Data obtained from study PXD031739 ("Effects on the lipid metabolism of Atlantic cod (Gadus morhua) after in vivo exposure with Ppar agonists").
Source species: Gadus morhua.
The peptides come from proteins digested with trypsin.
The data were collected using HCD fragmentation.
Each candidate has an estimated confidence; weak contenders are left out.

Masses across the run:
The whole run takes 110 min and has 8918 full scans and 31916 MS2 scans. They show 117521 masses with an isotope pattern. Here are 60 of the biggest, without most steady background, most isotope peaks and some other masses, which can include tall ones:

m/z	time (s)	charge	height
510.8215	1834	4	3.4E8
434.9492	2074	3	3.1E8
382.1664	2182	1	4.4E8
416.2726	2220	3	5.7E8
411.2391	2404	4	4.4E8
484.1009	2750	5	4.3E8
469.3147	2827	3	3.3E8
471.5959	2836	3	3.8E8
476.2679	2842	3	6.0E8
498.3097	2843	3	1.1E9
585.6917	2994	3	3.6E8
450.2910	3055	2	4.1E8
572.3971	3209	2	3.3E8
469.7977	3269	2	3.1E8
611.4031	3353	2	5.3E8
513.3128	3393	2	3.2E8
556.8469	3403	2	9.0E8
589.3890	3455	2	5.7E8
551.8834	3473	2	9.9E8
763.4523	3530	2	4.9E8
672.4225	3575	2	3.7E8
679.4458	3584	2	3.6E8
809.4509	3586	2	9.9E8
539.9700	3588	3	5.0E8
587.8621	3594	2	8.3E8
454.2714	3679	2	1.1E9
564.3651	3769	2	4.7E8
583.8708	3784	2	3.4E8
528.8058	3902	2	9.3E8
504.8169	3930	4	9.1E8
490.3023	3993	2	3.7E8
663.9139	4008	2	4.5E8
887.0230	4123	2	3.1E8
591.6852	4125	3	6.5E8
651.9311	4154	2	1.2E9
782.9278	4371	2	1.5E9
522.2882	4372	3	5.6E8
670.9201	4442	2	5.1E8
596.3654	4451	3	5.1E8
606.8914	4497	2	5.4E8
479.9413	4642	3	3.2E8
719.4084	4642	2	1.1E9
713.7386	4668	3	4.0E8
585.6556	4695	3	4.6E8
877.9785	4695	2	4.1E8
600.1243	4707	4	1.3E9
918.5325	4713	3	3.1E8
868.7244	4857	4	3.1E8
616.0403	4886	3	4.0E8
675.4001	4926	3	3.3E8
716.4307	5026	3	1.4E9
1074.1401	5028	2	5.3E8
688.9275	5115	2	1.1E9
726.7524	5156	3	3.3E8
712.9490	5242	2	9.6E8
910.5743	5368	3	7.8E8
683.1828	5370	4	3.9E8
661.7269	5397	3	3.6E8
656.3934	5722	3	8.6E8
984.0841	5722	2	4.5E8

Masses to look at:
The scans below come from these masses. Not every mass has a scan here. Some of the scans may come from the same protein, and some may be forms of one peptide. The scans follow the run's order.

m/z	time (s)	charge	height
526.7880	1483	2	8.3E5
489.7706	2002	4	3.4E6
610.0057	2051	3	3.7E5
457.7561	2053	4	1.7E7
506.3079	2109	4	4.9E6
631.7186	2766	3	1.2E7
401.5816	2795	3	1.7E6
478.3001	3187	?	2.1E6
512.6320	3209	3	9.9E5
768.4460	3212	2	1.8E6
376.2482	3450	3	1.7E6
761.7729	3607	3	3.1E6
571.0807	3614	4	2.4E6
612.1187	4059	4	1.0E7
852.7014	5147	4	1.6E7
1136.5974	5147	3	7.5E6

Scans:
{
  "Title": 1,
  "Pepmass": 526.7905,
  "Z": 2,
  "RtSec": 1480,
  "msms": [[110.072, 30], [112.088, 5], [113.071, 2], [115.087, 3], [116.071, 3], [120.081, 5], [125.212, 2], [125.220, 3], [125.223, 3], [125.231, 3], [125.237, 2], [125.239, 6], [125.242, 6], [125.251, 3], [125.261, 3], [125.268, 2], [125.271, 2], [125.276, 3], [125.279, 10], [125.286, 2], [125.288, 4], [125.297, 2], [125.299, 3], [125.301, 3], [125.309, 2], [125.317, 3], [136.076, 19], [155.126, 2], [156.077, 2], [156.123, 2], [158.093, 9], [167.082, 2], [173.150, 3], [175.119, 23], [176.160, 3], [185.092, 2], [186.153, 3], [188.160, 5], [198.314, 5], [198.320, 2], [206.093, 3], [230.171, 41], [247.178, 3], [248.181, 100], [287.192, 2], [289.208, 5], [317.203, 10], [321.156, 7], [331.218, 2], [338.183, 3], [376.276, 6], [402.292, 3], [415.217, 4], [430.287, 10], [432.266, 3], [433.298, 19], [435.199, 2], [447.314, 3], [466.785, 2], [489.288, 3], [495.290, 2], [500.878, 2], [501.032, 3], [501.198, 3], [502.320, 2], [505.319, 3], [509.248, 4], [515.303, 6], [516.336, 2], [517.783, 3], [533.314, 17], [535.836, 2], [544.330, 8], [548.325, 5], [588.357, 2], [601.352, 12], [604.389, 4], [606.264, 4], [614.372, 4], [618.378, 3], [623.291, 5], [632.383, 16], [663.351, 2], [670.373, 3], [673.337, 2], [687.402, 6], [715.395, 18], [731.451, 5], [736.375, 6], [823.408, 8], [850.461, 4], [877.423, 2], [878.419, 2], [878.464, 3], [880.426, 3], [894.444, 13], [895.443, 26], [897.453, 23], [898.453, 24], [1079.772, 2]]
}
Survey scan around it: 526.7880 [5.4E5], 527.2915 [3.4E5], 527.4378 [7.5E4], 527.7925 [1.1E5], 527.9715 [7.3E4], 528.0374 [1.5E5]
Annotation: 175.12 y1 +R; 338.18 y2 +Y; 509.25 y4 +GN; 623.29 y5 +N; 736.38 y6 +L; 317.20 b1 +(+229.16)-S; 430.29 b2 +L; 544.33 b3 +N; 601.35 b4 +G; 715.40 b5 +N; 878.46 b6 +Y; 158.09 y1-NH3; 321.16 y2-NH3; 435.20 y3-NH3; 606.26 y5-NH3; 289.21 a1; 402.29 a2; 516.34 a3; 687.40 a5; 850.46 a6; 517.78 precursor-H2O++; 112.09 imm R-NH3; 136.08 imm Y; 230.17 intact tag
Best hit: (+229.16)-SLNGNYR
ID confidence: 0.99
Runners-up: n/a

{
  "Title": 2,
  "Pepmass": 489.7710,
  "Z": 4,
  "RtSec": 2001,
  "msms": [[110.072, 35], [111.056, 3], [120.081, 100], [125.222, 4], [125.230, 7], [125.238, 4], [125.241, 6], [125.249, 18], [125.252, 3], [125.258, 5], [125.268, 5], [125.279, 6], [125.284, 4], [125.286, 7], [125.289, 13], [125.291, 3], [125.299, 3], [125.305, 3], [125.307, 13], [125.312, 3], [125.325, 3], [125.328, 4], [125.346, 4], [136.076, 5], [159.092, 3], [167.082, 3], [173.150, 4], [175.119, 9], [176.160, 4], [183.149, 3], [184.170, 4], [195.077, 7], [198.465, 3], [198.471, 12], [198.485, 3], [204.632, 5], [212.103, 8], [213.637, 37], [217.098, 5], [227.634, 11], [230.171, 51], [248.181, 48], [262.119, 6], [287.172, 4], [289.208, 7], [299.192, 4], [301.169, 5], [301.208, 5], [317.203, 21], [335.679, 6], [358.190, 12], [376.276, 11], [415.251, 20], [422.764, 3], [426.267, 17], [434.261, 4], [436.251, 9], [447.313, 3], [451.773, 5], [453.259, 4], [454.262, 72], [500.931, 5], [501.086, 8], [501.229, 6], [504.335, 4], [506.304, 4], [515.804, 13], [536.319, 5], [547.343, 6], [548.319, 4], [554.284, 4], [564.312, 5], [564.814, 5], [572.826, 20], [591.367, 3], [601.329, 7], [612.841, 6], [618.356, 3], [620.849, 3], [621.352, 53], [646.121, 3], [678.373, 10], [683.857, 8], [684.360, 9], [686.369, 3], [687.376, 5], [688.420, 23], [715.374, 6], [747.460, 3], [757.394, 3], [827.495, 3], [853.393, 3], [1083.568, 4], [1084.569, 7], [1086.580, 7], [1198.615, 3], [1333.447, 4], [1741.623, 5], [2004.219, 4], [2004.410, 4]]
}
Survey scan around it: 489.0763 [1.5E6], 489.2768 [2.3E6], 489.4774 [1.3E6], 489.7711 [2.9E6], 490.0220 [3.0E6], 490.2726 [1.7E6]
Annotation: 504.34 y2 +K(+229.16)Q; 591.37 y3 +S; 688.42 y4 +P; 422.76 y5++ +R; 515.80 y6++ +W; 572.83 y7++ +N; 621.35 y8++ +P; 678.37 y9++ +N; 317.20 b1 +(+229.16)-S; 454.26 b2 +H; 227.63 b2++; 601.33 b3 +F; 301.17 b3++; 715.37 b4 +N; 358.19 b4++; 827.50 y5-NH3; 564.31 y7-NH3++; 612.84 y8-NH3++; 436.25 b2-H2O; 289.21 a1; 426.27 a2; 687.38 a4; 212.10 int. NP; 262.12 int. FN; 554.28 int. PNWR; 110.07 imm H; 120.08 imm F; 159.09 imm W; 230.17 intact tag; 564.81 y7-NH3++ 13C
Best hit: (+229.16)-SHFNPNWRPSK(+229.16)Q
ID confidence: 0.99
Runners-up: n/a

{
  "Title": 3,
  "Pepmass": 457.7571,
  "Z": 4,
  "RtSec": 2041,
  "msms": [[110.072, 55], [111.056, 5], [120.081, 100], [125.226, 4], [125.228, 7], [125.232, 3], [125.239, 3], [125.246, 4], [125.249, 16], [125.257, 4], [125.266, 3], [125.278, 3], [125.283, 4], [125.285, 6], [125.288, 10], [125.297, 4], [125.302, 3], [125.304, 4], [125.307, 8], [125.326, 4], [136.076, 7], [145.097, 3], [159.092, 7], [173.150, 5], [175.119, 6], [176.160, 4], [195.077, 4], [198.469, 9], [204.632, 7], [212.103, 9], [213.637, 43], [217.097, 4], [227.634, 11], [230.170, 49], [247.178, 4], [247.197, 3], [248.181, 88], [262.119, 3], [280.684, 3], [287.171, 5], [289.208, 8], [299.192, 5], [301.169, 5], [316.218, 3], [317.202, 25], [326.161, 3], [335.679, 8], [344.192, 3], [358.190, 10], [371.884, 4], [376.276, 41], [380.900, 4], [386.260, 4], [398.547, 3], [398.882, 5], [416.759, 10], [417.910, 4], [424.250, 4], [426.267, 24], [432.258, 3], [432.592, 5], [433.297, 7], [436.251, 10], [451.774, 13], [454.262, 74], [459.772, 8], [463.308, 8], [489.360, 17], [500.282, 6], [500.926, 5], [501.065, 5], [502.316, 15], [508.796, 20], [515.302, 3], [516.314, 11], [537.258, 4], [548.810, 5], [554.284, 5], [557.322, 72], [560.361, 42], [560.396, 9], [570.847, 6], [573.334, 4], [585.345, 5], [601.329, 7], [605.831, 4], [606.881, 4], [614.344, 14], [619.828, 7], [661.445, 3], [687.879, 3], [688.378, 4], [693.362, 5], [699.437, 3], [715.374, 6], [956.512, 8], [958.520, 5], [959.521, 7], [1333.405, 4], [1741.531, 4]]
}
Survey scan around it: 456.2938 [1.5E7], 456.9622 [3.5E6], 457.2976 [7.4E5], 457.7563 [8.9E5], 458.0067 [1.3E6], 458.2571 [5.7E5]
Against scan 2, this peptide measures about 128.06 Da lighter. Recurring here: that scan's b1, b2, b2++, b3, b3++, b4 and b4++. Shifted by that mass, divided by the ion's charge: scan 2's y2 to 376.28 (y1 here), y3 to 463.31 (y2 here), y4 to 560.36 (y3 here), y6++ to 451.77 (y5++ here), y7++ to 508.80 (y6++ here).
Annotation: 376.28 y1 +K(+229.16); 463.31 y2 +S; 560.36 y3 +P; 280.68 y3++; 451.77 y5++ +WR; 508.80 y6++ +N; 557.32 y7++ +P; 371.88 y7+++; 614.34 y8++ +N; 687.88 y9++ +F; 317.20 b1 +(+229.16)-S; 454.26 b2 +H; 227.63 b2++; 601.33 b3 +F; 301.17 b3++; 715.37 b4 +N; 358.19 b4++; 699.44 y4-NH3; 500.28 y6-NH3++; 548.81 y7-NH3++; 605.83 y8-NH3++; 436.25 b2-H2O; 289.21 a1; 426.27 a2; 573.33 a3; 212.10 int. NP; 262.12 int. FN; 554.28 int. PNWR; 110.07 imm H; 120.08 imm F; 159.09 imm W; 230.17 intact tag; 688.38 y9++ 13C
Best hit: (+229.16)-SHFNPNWRPSK(+229.16)
ID confidence: 0.99
Runners-up: n/a

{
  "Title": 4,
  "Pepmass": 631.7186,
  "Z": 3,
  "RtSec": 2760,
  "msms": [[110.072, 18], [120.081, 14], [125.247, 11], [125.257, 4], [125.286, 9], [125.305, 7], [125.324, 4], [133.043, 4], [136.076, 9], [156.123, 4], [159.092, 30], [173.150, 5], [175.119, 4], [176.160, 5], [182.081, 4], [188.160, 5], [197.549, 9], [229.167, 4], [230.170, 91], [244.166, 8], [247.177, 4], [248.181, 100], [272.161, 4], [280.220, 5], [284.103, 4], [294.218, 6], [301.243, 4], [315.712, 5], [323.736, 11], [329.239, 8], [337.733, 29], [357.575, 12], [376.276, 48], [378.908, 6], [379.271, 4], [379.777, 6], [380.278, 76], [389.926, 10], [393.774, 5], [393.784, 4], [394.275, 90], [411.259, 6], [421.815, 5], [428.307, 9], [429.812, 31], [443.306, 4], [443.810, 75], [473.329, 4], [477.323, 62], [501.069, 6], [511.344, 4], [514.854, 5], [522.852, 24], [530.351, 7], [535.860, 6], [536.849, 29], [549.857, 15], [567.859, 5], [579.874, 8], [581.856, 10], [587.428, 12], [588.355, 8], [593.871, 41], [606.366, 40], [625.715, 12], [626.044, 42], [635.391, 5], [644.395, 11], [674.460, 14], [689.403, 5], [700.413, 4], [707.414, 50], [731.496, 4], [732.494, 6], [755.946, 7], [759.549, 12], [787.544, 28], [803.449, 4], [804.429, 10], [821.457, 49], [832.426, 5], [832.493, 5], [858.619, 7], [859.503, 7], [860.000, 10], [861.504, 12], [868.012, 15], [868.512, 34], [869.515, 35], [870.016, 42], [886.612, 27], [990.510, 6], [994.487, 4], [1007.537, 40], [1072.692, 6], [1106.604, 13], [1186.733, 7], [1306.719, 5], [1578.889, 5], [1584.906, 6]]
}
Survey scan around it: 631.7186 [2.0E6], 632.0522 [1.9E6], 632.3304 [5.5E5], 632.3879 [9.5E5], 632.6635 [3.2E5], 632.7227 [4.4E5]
Annotation: 376.28 y1 +K(+229.16); 477.32 y2 +T; 606.37 y3 +E; 707.41 y4 +T; 821.46 y5 +N; 1007.54 y6 +W; 1106.60 y7 +V; 1306.72 y9 +SI; 587.43 b1 +(+229.16)-K(+229.16); 294.22 b1++; 674.46 b2 +S; 337.73 b2++; 787.54 b3 +I; 394.28 b3++; 886.61 b4 +V; 443.81 b4++; 1072.69 b5 +W; 536.85 b5++; 1186.73 b6 +N; 593.87 b6++; 644.40 b7++ +T; 588.36 y3-H2O; 689.40 y4-H2O; 803.45 y5-H2O; 804.43 y5-NH3; 990.51 y6-NH3; 635.39 b7-H2O++; 759.55 a3; 858.62 a4; 625.72 precursor-H2O+++; 626.04 precursor-NH3+++; 159.09 imm W; 230.17 intact tag
Best hit: (+229.16)-K(+229.16)SIVWNTETK(+229.16)
ID confidence: 0.99
Runners-up: n/a

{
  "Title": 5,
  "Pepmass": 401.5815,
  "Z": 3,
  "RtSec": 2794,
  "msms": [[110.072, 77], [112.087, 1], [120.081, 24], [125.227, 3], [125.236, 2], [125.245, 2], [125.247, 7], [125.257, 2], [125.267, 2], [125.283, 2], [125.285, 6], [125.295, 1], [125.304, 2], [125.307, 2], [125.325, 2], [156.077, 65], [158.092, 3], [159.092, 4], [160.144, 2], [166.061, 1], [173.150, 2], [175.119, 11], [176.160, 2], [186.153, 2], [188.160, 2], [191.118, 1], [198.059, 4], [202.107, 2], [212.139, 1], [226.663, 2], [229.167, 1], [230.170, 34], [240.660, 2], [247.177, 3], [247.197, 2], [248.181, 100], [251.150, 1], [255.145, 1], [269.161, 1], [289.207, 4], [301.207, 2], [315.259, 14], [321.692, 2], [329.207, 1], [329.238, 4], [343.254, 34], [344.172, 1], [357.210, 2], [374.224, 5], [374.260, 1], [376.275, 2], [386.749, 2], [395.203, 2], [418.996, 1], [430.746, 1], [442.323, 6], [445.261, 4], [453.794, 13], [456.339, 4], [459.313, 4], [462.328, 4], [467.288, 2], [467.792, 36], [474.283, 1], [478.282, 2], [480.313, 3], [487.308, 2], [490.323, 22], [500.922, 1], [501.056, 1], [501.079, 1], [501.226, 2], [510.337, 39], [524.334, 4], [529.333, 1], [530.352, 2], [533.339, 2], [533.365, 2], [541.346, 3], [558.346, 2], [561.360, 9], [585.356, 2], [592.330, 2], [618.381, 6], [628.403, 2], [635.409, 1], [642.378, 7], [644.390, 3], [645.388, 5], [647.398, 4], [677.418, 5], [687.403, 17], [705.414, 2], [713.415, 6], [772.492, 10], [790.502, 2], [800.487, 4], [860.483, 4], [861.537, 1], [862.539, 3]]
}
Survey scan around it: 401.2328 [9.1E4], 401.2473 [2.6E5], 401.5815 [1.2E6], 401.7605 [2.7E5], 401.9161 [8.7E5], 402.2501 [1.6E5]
Annotation: nothing assigned
Best hit: no confident match

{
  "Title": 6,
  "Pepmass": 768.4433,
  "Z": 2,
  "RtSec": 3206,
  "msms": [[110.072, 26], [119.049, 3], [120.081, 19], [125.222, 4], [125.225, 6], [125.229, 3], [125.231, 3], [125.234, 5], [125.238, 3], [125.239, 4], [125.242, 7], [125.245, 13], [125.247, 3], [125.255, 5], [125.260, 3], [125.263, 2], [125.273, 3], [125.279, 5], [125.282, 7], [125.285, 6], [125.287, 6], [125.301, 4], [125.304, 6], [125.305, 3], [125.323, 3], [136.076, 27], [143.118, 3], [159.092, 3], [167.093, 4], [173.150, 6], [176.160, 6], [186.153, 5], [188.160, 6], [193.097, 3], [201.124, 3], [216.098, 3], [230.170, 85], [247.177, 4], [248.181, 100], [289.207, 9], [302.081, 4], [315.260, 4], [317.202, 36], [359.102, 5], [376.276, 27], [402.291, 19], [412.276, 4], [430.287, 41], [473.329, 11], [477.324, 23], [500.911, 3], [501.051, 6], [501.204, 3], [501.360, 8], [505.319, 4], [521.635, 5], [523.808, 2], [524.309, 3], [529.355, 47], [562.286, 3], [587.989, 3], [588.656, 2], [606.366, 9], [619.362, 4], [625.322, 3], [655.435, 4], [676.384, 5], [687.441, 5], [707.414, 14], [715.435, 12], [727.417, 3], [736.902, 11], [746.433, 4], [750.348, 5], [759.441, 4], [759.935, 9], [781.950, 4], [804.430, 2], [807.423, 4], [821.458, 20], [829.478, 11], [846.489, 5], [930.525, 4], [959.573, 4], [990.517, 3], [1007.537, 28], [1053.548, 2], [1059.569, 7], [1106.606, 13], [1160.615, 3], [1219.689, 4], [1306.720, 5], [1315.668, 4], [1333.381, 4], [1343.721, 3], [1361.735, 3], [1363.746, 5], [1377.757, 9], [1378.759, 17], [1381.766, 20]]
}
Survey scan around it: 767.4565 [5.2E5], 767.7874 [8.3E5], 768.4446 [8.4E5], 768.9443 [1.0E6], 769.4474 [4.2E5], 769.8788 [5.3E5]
Relative to scan 4, this peptide measures about 357.26 Da lighter. Recurring here: that scan's y1, y2, y3, y4, y5, y6 and y7. Moved by the same mass: that scan's b2 to 317.20 (b1 here), b3 to 430.29 (b2 here), b4 to 529.36 (b3 here), b5 to 715.44 (b4 here), b6 to 829.48 (b5 here).
Annotation: 376.28 y1 +K(+229.16); 477.32 y2 +T; 606.37 y3 +E; 707.41 y4 +T; 821.46 y5 +N; 1007.54 y6 +W; 1106.61 y7 +V; 1219.69 y8 +I; 317.20 b1 +(+229.16)-S; 430.29 b2 +I; 529.36 b3 +V; 715.44 b4 +W; 829.48 b5 +N; 930.53 b6 +T; 1059.57 b7 +E; 1160.62 b8 +T; 804.43 y5-NH3; 990.52 y6-NH3; 412.28 b2-H2O; 289.21 a1; 402.29 a2; 501.36 a3; 687.44 a4; 759.44 precursor-H2O++; 759.94 precursor-NH3++; 159.09 imm W; 230.17 intact tag
Best hit: (+229.16)-SIVWNTETK(+229.16)
ID confidence: 0.99
Runners-up: n/a

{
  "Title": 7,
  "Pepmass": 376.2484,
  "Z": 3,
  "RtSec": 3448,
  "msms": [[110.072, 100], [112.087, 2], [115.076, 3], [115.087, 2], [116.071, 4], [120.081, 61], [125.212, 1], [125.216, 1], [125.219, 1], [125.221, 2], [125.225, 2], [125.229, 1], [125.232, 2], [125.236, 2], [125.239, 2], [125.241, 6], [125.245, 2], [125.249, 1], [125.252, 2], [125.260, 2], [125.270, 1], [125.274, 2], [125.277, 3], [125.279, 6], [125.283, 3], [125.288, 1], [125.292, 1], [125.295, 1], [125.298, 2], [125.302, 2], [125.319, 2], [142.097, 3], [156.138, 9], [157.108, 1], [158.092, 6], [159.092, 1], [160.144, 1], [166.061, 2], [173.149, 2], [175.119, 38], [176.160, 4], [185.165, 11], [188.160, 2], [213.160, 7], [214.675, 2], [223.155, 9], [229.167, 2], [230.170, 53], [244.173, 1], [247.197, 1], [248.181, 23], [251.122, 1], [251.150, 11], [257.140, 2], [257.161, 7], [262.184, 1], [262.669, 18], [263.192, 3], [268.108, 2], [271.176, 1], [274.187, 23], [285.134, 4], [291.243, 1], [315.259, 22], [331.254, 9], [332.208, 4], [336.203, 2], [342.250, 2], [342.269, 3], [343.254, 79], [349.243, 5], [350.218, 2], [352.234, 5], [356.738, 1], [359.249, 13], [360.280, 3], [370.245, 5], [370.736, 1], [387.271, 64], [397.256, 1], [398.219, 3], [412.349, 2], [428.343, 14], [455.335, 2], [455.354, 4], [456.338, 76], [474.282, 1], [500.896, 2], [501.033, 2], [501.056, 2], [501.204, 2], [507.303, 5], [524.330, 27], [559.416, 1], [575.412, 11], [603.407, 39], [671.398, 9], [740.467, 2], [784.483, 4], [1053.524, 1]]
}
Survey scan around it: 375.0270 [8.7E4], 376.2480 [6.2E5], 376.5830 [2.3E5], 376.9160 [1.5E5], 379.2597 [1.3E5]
Annotation: 175.12 y1 +R; 274.19 y2 +V; 387.27 y3 +L; 524.33 y4 +H; 262.67 y4++; 671.40 y5 +F; 336.20 y5++; 784.48 y6 +I; 343.25 b1 +(+229.16)-L; 456.34 b2 +I; 603.41 b3 +F; 740.47 b4 +H; 370.74 b4++; 157.11 y1-H2O; 158.09 y1-NH3; 257.16 y2-NH3; 507.30 y4-NH3; 315.26 a1; 428.34 a2; 575.41 a3; 370.25 precursor-H2O+++; 185.17 int. LV-CO; 213.16 int. LV; 223.16 int. HL-CO; 251.15 int. HL; 257.14 int. FH-CO; 285.13 int. FH; 350.22 int. HLV; 398.22 int. IFH; 110.07 imm H; 112.09 imm R-NH3; 120.08 imm F; 230.17 intact tag
Best hit: (+229.16)-LIFHLVR
ID confidence: 0.99
Runners-up: n/a

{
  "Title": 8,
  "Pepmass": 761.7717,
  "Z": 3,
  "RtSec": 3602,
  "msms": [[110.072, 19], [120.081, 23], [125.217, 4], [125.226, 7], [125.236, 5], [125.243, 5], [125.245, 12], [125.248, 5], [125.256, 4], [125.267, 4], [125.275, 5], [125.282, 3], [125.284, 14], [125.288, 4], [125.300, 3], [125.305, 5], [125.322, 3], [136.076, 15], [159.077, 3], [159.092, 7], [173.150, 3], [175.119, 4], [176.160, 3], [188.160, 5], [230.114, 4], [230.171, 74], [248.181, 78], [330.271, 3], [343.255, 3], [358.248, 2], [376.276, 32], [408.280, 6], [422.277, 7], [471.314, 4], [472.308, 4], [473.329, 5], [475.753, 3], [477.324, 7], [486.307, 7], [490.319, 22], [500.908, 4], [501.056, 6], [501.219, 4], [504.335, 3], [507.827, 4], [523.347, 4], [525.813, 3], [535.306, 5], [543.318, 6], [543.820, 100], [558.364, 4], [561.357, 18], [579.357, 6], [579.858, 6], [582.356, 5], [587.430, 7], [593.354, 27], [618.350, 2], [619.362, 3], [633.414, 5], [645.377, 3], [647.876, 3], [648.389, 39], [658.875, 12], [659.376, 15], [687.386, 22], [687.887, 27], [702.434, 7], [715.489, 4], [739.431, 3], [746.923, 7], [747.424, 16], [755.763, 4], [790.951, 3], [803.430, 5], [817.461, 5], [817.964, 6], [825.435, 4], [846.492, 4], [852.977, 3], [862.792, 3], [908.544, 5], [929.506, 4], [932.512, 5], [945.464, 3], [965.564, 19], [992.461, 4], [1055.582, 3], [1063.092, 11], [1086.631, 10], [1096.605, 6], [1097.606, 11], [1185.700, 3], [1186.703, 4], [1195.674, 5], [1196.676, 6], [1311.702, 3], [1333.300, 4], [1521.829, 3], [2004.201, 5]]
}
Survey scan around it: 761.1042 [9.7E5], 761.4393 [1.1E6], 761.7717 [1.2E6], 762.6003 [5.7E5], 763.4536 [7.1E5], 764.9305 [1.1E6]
Annotation: 376.28 y1 +K(+229.16); 490.32 y2 +N; 561.36 y3 +A; 648.39 y4 +S; 908.54 y6 +FL; 965.56 y7 +G; 1096.61 y8 +M; 1195.67 y9 +V; 587.43 b1 +(+229.16)-K(+229.16); 715.49 b2 +Q; 358.25 b2++; 422.28 b3++ +Q; 486.31 b4++ +Q; 1086.63 b5 +D; 543.82 b5++; 1185.70 b6 +V; 593.35 b6++; 658.88 b7++ +M; 687.39 b8++ +G; 817.46 b10++ +FL; 472.31 y2-H2O; 535.31 b5-NH3++; 120.08 imm F; 230.17 intact tag; 659.38 b7++ 13C; 687.89 b8++ 13C; 817.96 b10++ 13C; 1097.61 y8 13C; 1186.70 b6 13C; 1196.68 y9 13C
Best hit: (+229.16)-K(+229.16)QQQDVMGFLSANK(+229.16) with an M+2 precursor
ID confidence: 0.99
Runners-up: n/a

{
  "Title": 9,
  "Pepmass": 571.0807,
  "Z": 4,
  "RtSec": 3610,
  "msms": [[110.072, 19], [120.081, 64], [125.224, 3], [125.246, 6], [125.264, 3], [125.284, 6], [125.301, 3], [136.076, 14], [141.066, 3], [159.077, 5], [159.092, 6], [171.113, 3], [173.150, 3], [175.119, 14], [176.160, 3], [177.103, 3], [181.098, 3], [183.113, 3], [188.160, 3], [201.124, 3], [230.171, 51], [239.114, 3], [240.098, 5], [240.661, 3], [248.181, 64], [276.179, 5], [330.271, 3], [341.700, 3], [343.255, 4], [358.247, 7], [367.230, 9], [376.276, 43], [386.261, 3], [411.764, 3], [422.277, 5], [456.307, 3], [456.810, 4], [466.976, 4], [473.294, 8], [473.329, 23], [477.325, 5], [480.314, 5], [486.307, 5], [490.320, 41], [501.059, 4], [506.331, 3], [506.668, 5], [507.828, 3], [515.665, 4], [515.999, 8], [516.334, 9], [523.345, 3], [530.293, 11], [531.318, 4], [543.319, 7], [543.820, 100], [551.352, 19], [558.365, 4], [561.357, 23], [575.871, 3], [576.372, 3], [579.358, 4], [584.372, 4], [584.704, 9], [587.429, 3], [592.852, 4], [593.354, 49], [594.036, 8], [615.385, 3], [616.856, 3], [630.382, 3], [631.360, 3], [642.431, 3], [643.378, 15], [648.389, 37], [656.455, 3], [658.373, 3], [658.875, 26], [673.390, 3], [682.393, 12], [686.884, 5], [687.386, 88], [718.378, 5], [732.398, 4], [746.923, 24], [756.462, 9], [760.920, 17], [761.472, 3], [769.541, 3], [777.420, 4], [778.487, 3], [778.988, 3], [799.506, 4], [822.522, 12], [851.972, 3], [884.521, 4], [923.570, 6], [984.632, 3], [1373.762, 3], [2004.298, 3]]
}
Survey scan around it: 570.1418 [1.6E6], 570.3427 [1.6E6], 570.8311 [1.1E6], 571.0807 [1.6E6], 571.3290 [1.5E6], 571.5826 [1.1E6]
Annotation: 376.28 y1 +K(+229.16); 490.32 y2 +N; 561.36 y3 +A; 648.39 y4 +S; 761.47 y5 +L; 587.43 b1 +(+229.16)-K(+229.16); 358.25 b2++ +Q; 422.28 b3++ +Q; 486.31 b4++ +Q; 543.82 b5++ +D; 593.35 b6++ +V; 658.88 b7++ +M; 1373.76 b8 +G; 687.39 b8++; 760.92 b9++ +F; 473.29 y2-NH3; 630.38 y4-H2O; 631.36 y4-NH3; 851.97 b11-H2O++; 141.07 int. SA-H2O; 159.08 int. SA; 183.11 int. LS-H2O; 201.12 int. LS; 120.08 imm F; 230.17 intact tag
Best hit: (+229.16)-K(+229.16)QQQDVMGFLSANK(+229.16)
ID confidence: 0.99
Runners-up: n/a

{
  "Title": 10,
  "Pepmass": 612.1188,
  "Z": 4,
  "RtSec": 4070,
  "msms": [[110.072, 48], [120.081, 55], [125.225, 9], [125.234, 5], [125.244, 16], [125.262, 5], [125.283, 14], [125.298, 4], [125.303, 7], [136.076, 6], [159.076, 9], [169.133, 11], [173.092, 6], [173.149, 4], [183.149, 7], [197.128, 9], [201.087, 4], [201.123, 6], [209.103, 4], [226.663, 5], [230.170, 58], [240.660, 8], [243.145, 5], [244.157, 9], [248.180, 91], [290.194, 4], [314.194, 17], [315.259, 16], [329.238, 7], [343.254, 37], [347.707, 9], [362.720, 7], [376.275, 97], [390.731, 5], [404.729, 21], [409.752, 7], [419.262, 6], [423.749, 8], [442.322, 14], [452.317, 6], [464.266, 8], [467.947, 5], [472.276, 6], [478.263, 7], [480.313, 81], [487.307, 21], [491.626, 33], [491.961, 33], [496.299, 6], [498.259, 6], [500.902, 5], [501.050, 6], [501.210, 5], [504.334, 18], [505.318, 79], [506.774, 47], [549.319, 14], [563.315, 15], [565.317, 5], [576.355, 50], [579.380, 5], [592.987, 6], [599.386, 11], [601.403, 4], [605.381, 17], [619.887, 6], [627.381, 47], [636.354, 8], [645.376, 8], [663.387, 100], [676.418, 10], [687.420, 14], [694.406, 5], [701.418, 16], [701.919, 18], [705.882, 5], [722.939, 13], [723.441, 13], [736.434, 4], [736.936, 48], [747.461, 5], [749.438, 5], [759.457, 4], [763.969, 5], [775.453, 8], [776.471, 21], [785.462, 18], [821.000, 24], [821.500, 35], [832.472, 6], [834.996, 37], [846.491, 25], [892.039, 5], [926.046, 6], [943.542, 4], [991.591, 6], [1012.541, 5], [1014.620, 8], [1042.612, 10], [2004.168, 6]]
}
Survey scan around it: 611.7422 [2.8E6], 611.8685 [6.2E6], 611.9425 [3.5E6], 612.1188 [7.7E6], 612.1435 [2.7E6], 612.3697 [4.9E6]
Annotation: nothing assigned
Best hit: unidentified

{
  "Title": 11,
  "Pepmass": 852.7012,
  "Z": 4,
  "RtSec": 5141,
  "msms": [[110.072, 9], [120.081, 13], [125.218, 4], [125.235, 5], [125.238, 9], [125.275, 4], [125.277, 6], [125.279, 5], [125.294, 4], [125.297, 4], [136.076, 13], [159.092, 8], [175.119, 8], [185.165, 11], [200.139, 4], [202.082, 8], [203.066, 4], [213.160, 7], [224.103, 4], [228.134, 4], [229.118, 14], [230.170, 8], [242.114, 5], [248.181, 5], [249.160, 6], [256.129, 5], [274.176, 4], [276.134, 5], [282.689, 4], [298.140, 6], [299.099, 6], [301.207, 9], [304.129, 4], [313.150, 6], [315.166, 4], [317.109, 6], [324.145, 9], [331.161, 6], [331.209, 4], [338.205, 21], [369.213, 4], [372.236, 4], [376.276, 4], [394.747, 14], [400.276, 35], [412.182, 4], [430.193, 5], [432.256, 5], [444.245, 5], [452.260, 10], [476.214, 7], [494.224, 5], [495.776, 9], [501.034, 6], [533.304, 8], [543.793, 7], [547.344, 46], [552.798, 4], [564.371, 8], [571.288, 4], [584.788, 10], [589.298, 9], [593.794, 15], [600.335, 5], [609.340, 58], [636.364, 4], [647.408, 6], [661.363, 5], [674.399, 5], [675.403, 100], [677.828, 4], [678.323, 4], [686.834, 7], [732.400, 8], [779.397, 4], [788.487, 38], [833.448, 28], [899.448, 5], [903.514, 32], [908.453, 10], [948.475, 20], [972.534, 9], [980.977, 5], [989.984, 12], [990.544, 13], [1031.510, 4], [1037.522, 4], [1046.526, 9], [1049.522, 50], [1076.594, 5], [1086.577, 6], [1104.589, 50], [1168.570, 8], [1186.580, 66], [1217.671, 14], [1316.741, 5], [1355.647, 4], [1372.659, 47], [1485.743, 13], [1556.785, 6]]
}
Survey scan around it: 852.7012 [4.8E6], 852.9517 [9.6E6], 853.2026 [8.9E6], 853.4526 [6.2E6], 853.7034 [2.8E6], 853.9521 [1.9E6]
Annotation: 175.12 y1 +R; 331.21 y3 +GV; 432.26 y4 +T; 533.30 y5 +T; 661.36 y6 +Q; 732.40 y7 +A; 833.45 y8 +T; 948.48 y9 +D; 1049.52 y10 +T; 1186.58 y11 +H; 593.79 y11++; 1372.66 y12 +W; 686.83 y12++; 1485.74 y13 +L; 1556.79 y14 +A; 908.45 y17++ +GTT; 989.98 y18++ +Y; 1046.53 y19++ +I; 301.21 b1 +(+229.16)-A; 400.28 b2 +V; 547.34 b3 +F; 675.40 b4 +Q; 788.49 b5 +I; 903.51 b6 +D; 990.54 b7 +S; 1104.59 b8 +N; 1217.67 b9 +L; 1316.74 b10 +V; 1031.51 y10-H2O; 1168.57 y11-H2O; 584.79 y11-H2O++; 677.83 y12-H2O++; 678.32 y12-NH3++; 899.45 y17-H2O++; 980.98 y18-H2O++; 1037.52 y19-H2O++; 972.53 b7-H2O; 1086.58 b8-H2O; 647.41 a4; 1076.59 a8; 185.17 int. LV-CO; 200.14 int. NL-CO; 202.08 int. SN; 203.07 int. DS; 213.16 int. LV; 228.13 int. NL; 229.12 int. ID; 276.13 int. FQ; 299.10 int. DSN-H2O; 313.15 int. QTT-H2O; 315.17 int. SNL; 317.11 int. DSN; 324.15 int. WH; 331.16 int. QTT; 430.19 int. IDSN; 110.07 imm H; 120.08 imm F; 136.08 imm Y; 159.09 imm W; 230.17 intact tag
Best hit: (+229.16)-AVFQIDSNLVIYGTTALWHTDTAQTTGVR
ID confidence: 0.99
Runners-up: n/a

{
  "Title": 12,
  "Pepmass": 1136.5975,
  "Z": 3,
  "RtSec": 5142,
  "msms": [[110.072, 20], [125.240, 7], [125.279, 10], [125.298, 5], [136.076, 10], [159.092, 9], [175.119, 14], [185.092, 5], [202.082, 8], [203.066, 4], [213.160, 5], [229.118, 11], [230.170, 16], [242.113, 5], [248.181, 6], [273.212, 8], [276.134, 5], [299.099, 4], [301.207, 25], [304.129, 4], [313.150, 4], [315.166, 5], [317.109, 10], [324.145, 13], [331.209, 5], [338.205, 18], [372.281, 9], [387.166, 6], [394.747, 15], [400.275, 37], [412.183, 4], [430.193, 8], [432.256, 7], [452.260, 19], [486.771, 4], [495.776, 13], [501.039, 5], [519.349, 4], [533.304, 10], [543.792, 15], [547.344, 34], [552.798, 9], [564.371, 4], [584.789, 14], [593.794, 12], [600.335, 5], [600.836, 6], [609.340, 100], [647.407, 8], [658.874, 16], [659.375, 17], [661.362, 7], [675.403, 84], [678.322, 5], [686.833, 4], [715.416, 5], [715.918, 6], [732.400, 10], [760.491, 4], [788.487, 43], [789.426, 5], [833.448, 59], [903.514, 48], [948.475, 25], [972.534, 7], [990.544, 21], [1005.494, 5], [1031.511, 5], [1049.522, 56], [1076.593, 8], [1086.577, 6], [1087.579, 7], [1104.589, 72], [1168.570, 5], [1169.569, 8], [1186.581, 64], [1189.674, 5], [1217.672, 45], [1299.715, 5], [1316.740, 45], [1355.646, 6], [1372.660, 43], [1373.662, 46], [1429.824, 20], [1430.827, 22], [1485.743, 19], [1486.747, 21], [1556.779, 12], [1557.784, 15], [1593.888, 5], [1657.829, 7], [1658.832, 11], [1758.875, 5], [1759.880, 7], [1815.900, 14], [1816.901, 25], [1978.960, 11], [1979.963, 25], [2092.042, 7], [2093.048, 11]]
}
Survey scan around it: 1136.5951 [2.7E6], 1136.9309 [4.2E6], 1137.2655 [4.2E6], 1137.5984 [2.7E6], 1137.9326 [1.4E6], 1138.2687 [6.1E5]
The same neutral mass as scan 11, at another charge and at about the same time. The peaks in common include scan 11's y9, y10, y11, y11++, y12, y12++, y13 and y14.
Annotation: 175.12 y1 +R; 331.21 y3 +GV; 432.26 y4 +T; 533.30 y5 +T; 661.36 y6 +Q; 732.40 y7 +A; 833.45 y8 +T; 948.48 y9 +D; 1049.52 y10 +T; 1186.58 y11 +H; 593.79 y11++; 1372.66 y12 +W; 686.83 y12++; 1485.74 y13 +L; 1556.78 y14 +A; 1657.83 y15 +T; 1758.88 y16 +T; 1815.90 y17 +G; 1978.96 y18 +Y; 2092.04 y19 +I; 301.21 b1 +(+229.16)-A; 400.28 b2 +V; 547.34 b3 +F; 675.40 b4 +Q; 788.49 b5 +I; 903.51 b6 +D; 990.54 b7 +S; 1104.59 b8 +N; 1217.67 b9 +L; 1316.74 b10 +V; 1429.82 b11 +I; 1031.51 y10-H2O; 1168.57 y11-H2O; 584.79 y11-H2O++; 678.32 y12-NH3++; 972.53 b7-H2O; 1086.58 b8-H2O; 1299.72 b10-NH3; 273.21 a1; 372.28 a2; 519.35 a3; 647.41 a4; 760.49 a5; 1076.59 a8; 1189.67 a9; 202.08 int. SN; 203.07 int. DS; 213.16 int. LV; 229.12 int. ID; 276.13 int. FQ; 299.10 int. DSN-H2O; 315.17 int. SNL; 317.11 int. DSN; 324.15 int. WH; 430.19 int. IDSN; 110.07 imm H; 136.08 imm Y; 159.09 imm W; 230.17 intact tag; 1087.58 b8-H2O 13C; 1373.66 y12 13C; 1430.83 b11 13C; 1486.75 y13 13C; 1557.78 y14 13C; 1658.83 y15 13C; 1759.88 y16 13C; 1816.90 y17 13C; 1979.96 y18 13C; 2093.05 y19 13C
Best hit: (+229.16)-AVFQIDSNLVIYGTTALWHTDTAQTTGVR
ID confidence: 0.99
Runners-up: n/a

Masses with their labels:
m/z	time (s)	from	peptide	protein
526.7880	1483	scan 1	(+229.16)-SLNGNYR	MBL
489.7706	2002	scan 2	(+229.16)-SHFNPNWRPSK(+229.16)Q	hgd
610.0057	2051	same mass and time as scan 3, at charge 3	(+229.16)-SHFNPNWRPSK(+229.16)	hgd
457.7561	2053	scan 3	(+229.16)-SHFNPNWRPSK(+229.16)	hgd
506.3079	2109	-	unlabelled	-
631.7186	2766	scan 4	(+229.16)-K(+229.16)SIVWNTETK(+229.16)	MBL
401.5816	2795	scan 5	unlabelled	-
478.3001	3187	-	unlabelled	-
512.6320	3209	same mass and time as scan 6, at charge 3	(+229.16)-SIVWNTETK(+229.16)	MBL
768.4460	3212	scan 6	(+229.16)-SIVWNTETK(+229.16)	MBL
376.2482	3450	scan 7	(+229.16)-LIFHLVR	MYO9A
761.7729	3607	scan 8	(+229.16)-K(+229.16)QQQDVMGFLSANK(+229.16) with an M+2 precursor	SH3BGRL
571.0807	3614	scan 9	(+229.16)-K(+229.16)QQQDVMGFLSANK(+229.16)	SH3BGRL
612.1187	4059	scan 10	unlabelled	-
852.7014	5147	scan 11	(+229.16)-AVFQIDSNLVIYGTTALWHTDTAQTTGVR	MBL
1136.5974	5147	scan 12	(+229.16)-AVFQIDSNLVIYGTTALWHTDTAQTTGVR	MBL

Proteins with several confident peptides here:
- Scans 1, 4, 6, 11 and 12: 4 peptides of Mannan-binding lectin (MBL, G0XNX6). These scans cover residues 20-55 and 71-80 of its 118 residues.
- Scans 2 and 3: 2 peptides of Homogentisate 1,2-dioxygenase (hgd, A0A8C5CBV2). These scans cover residues 467-478 of its 478 residues.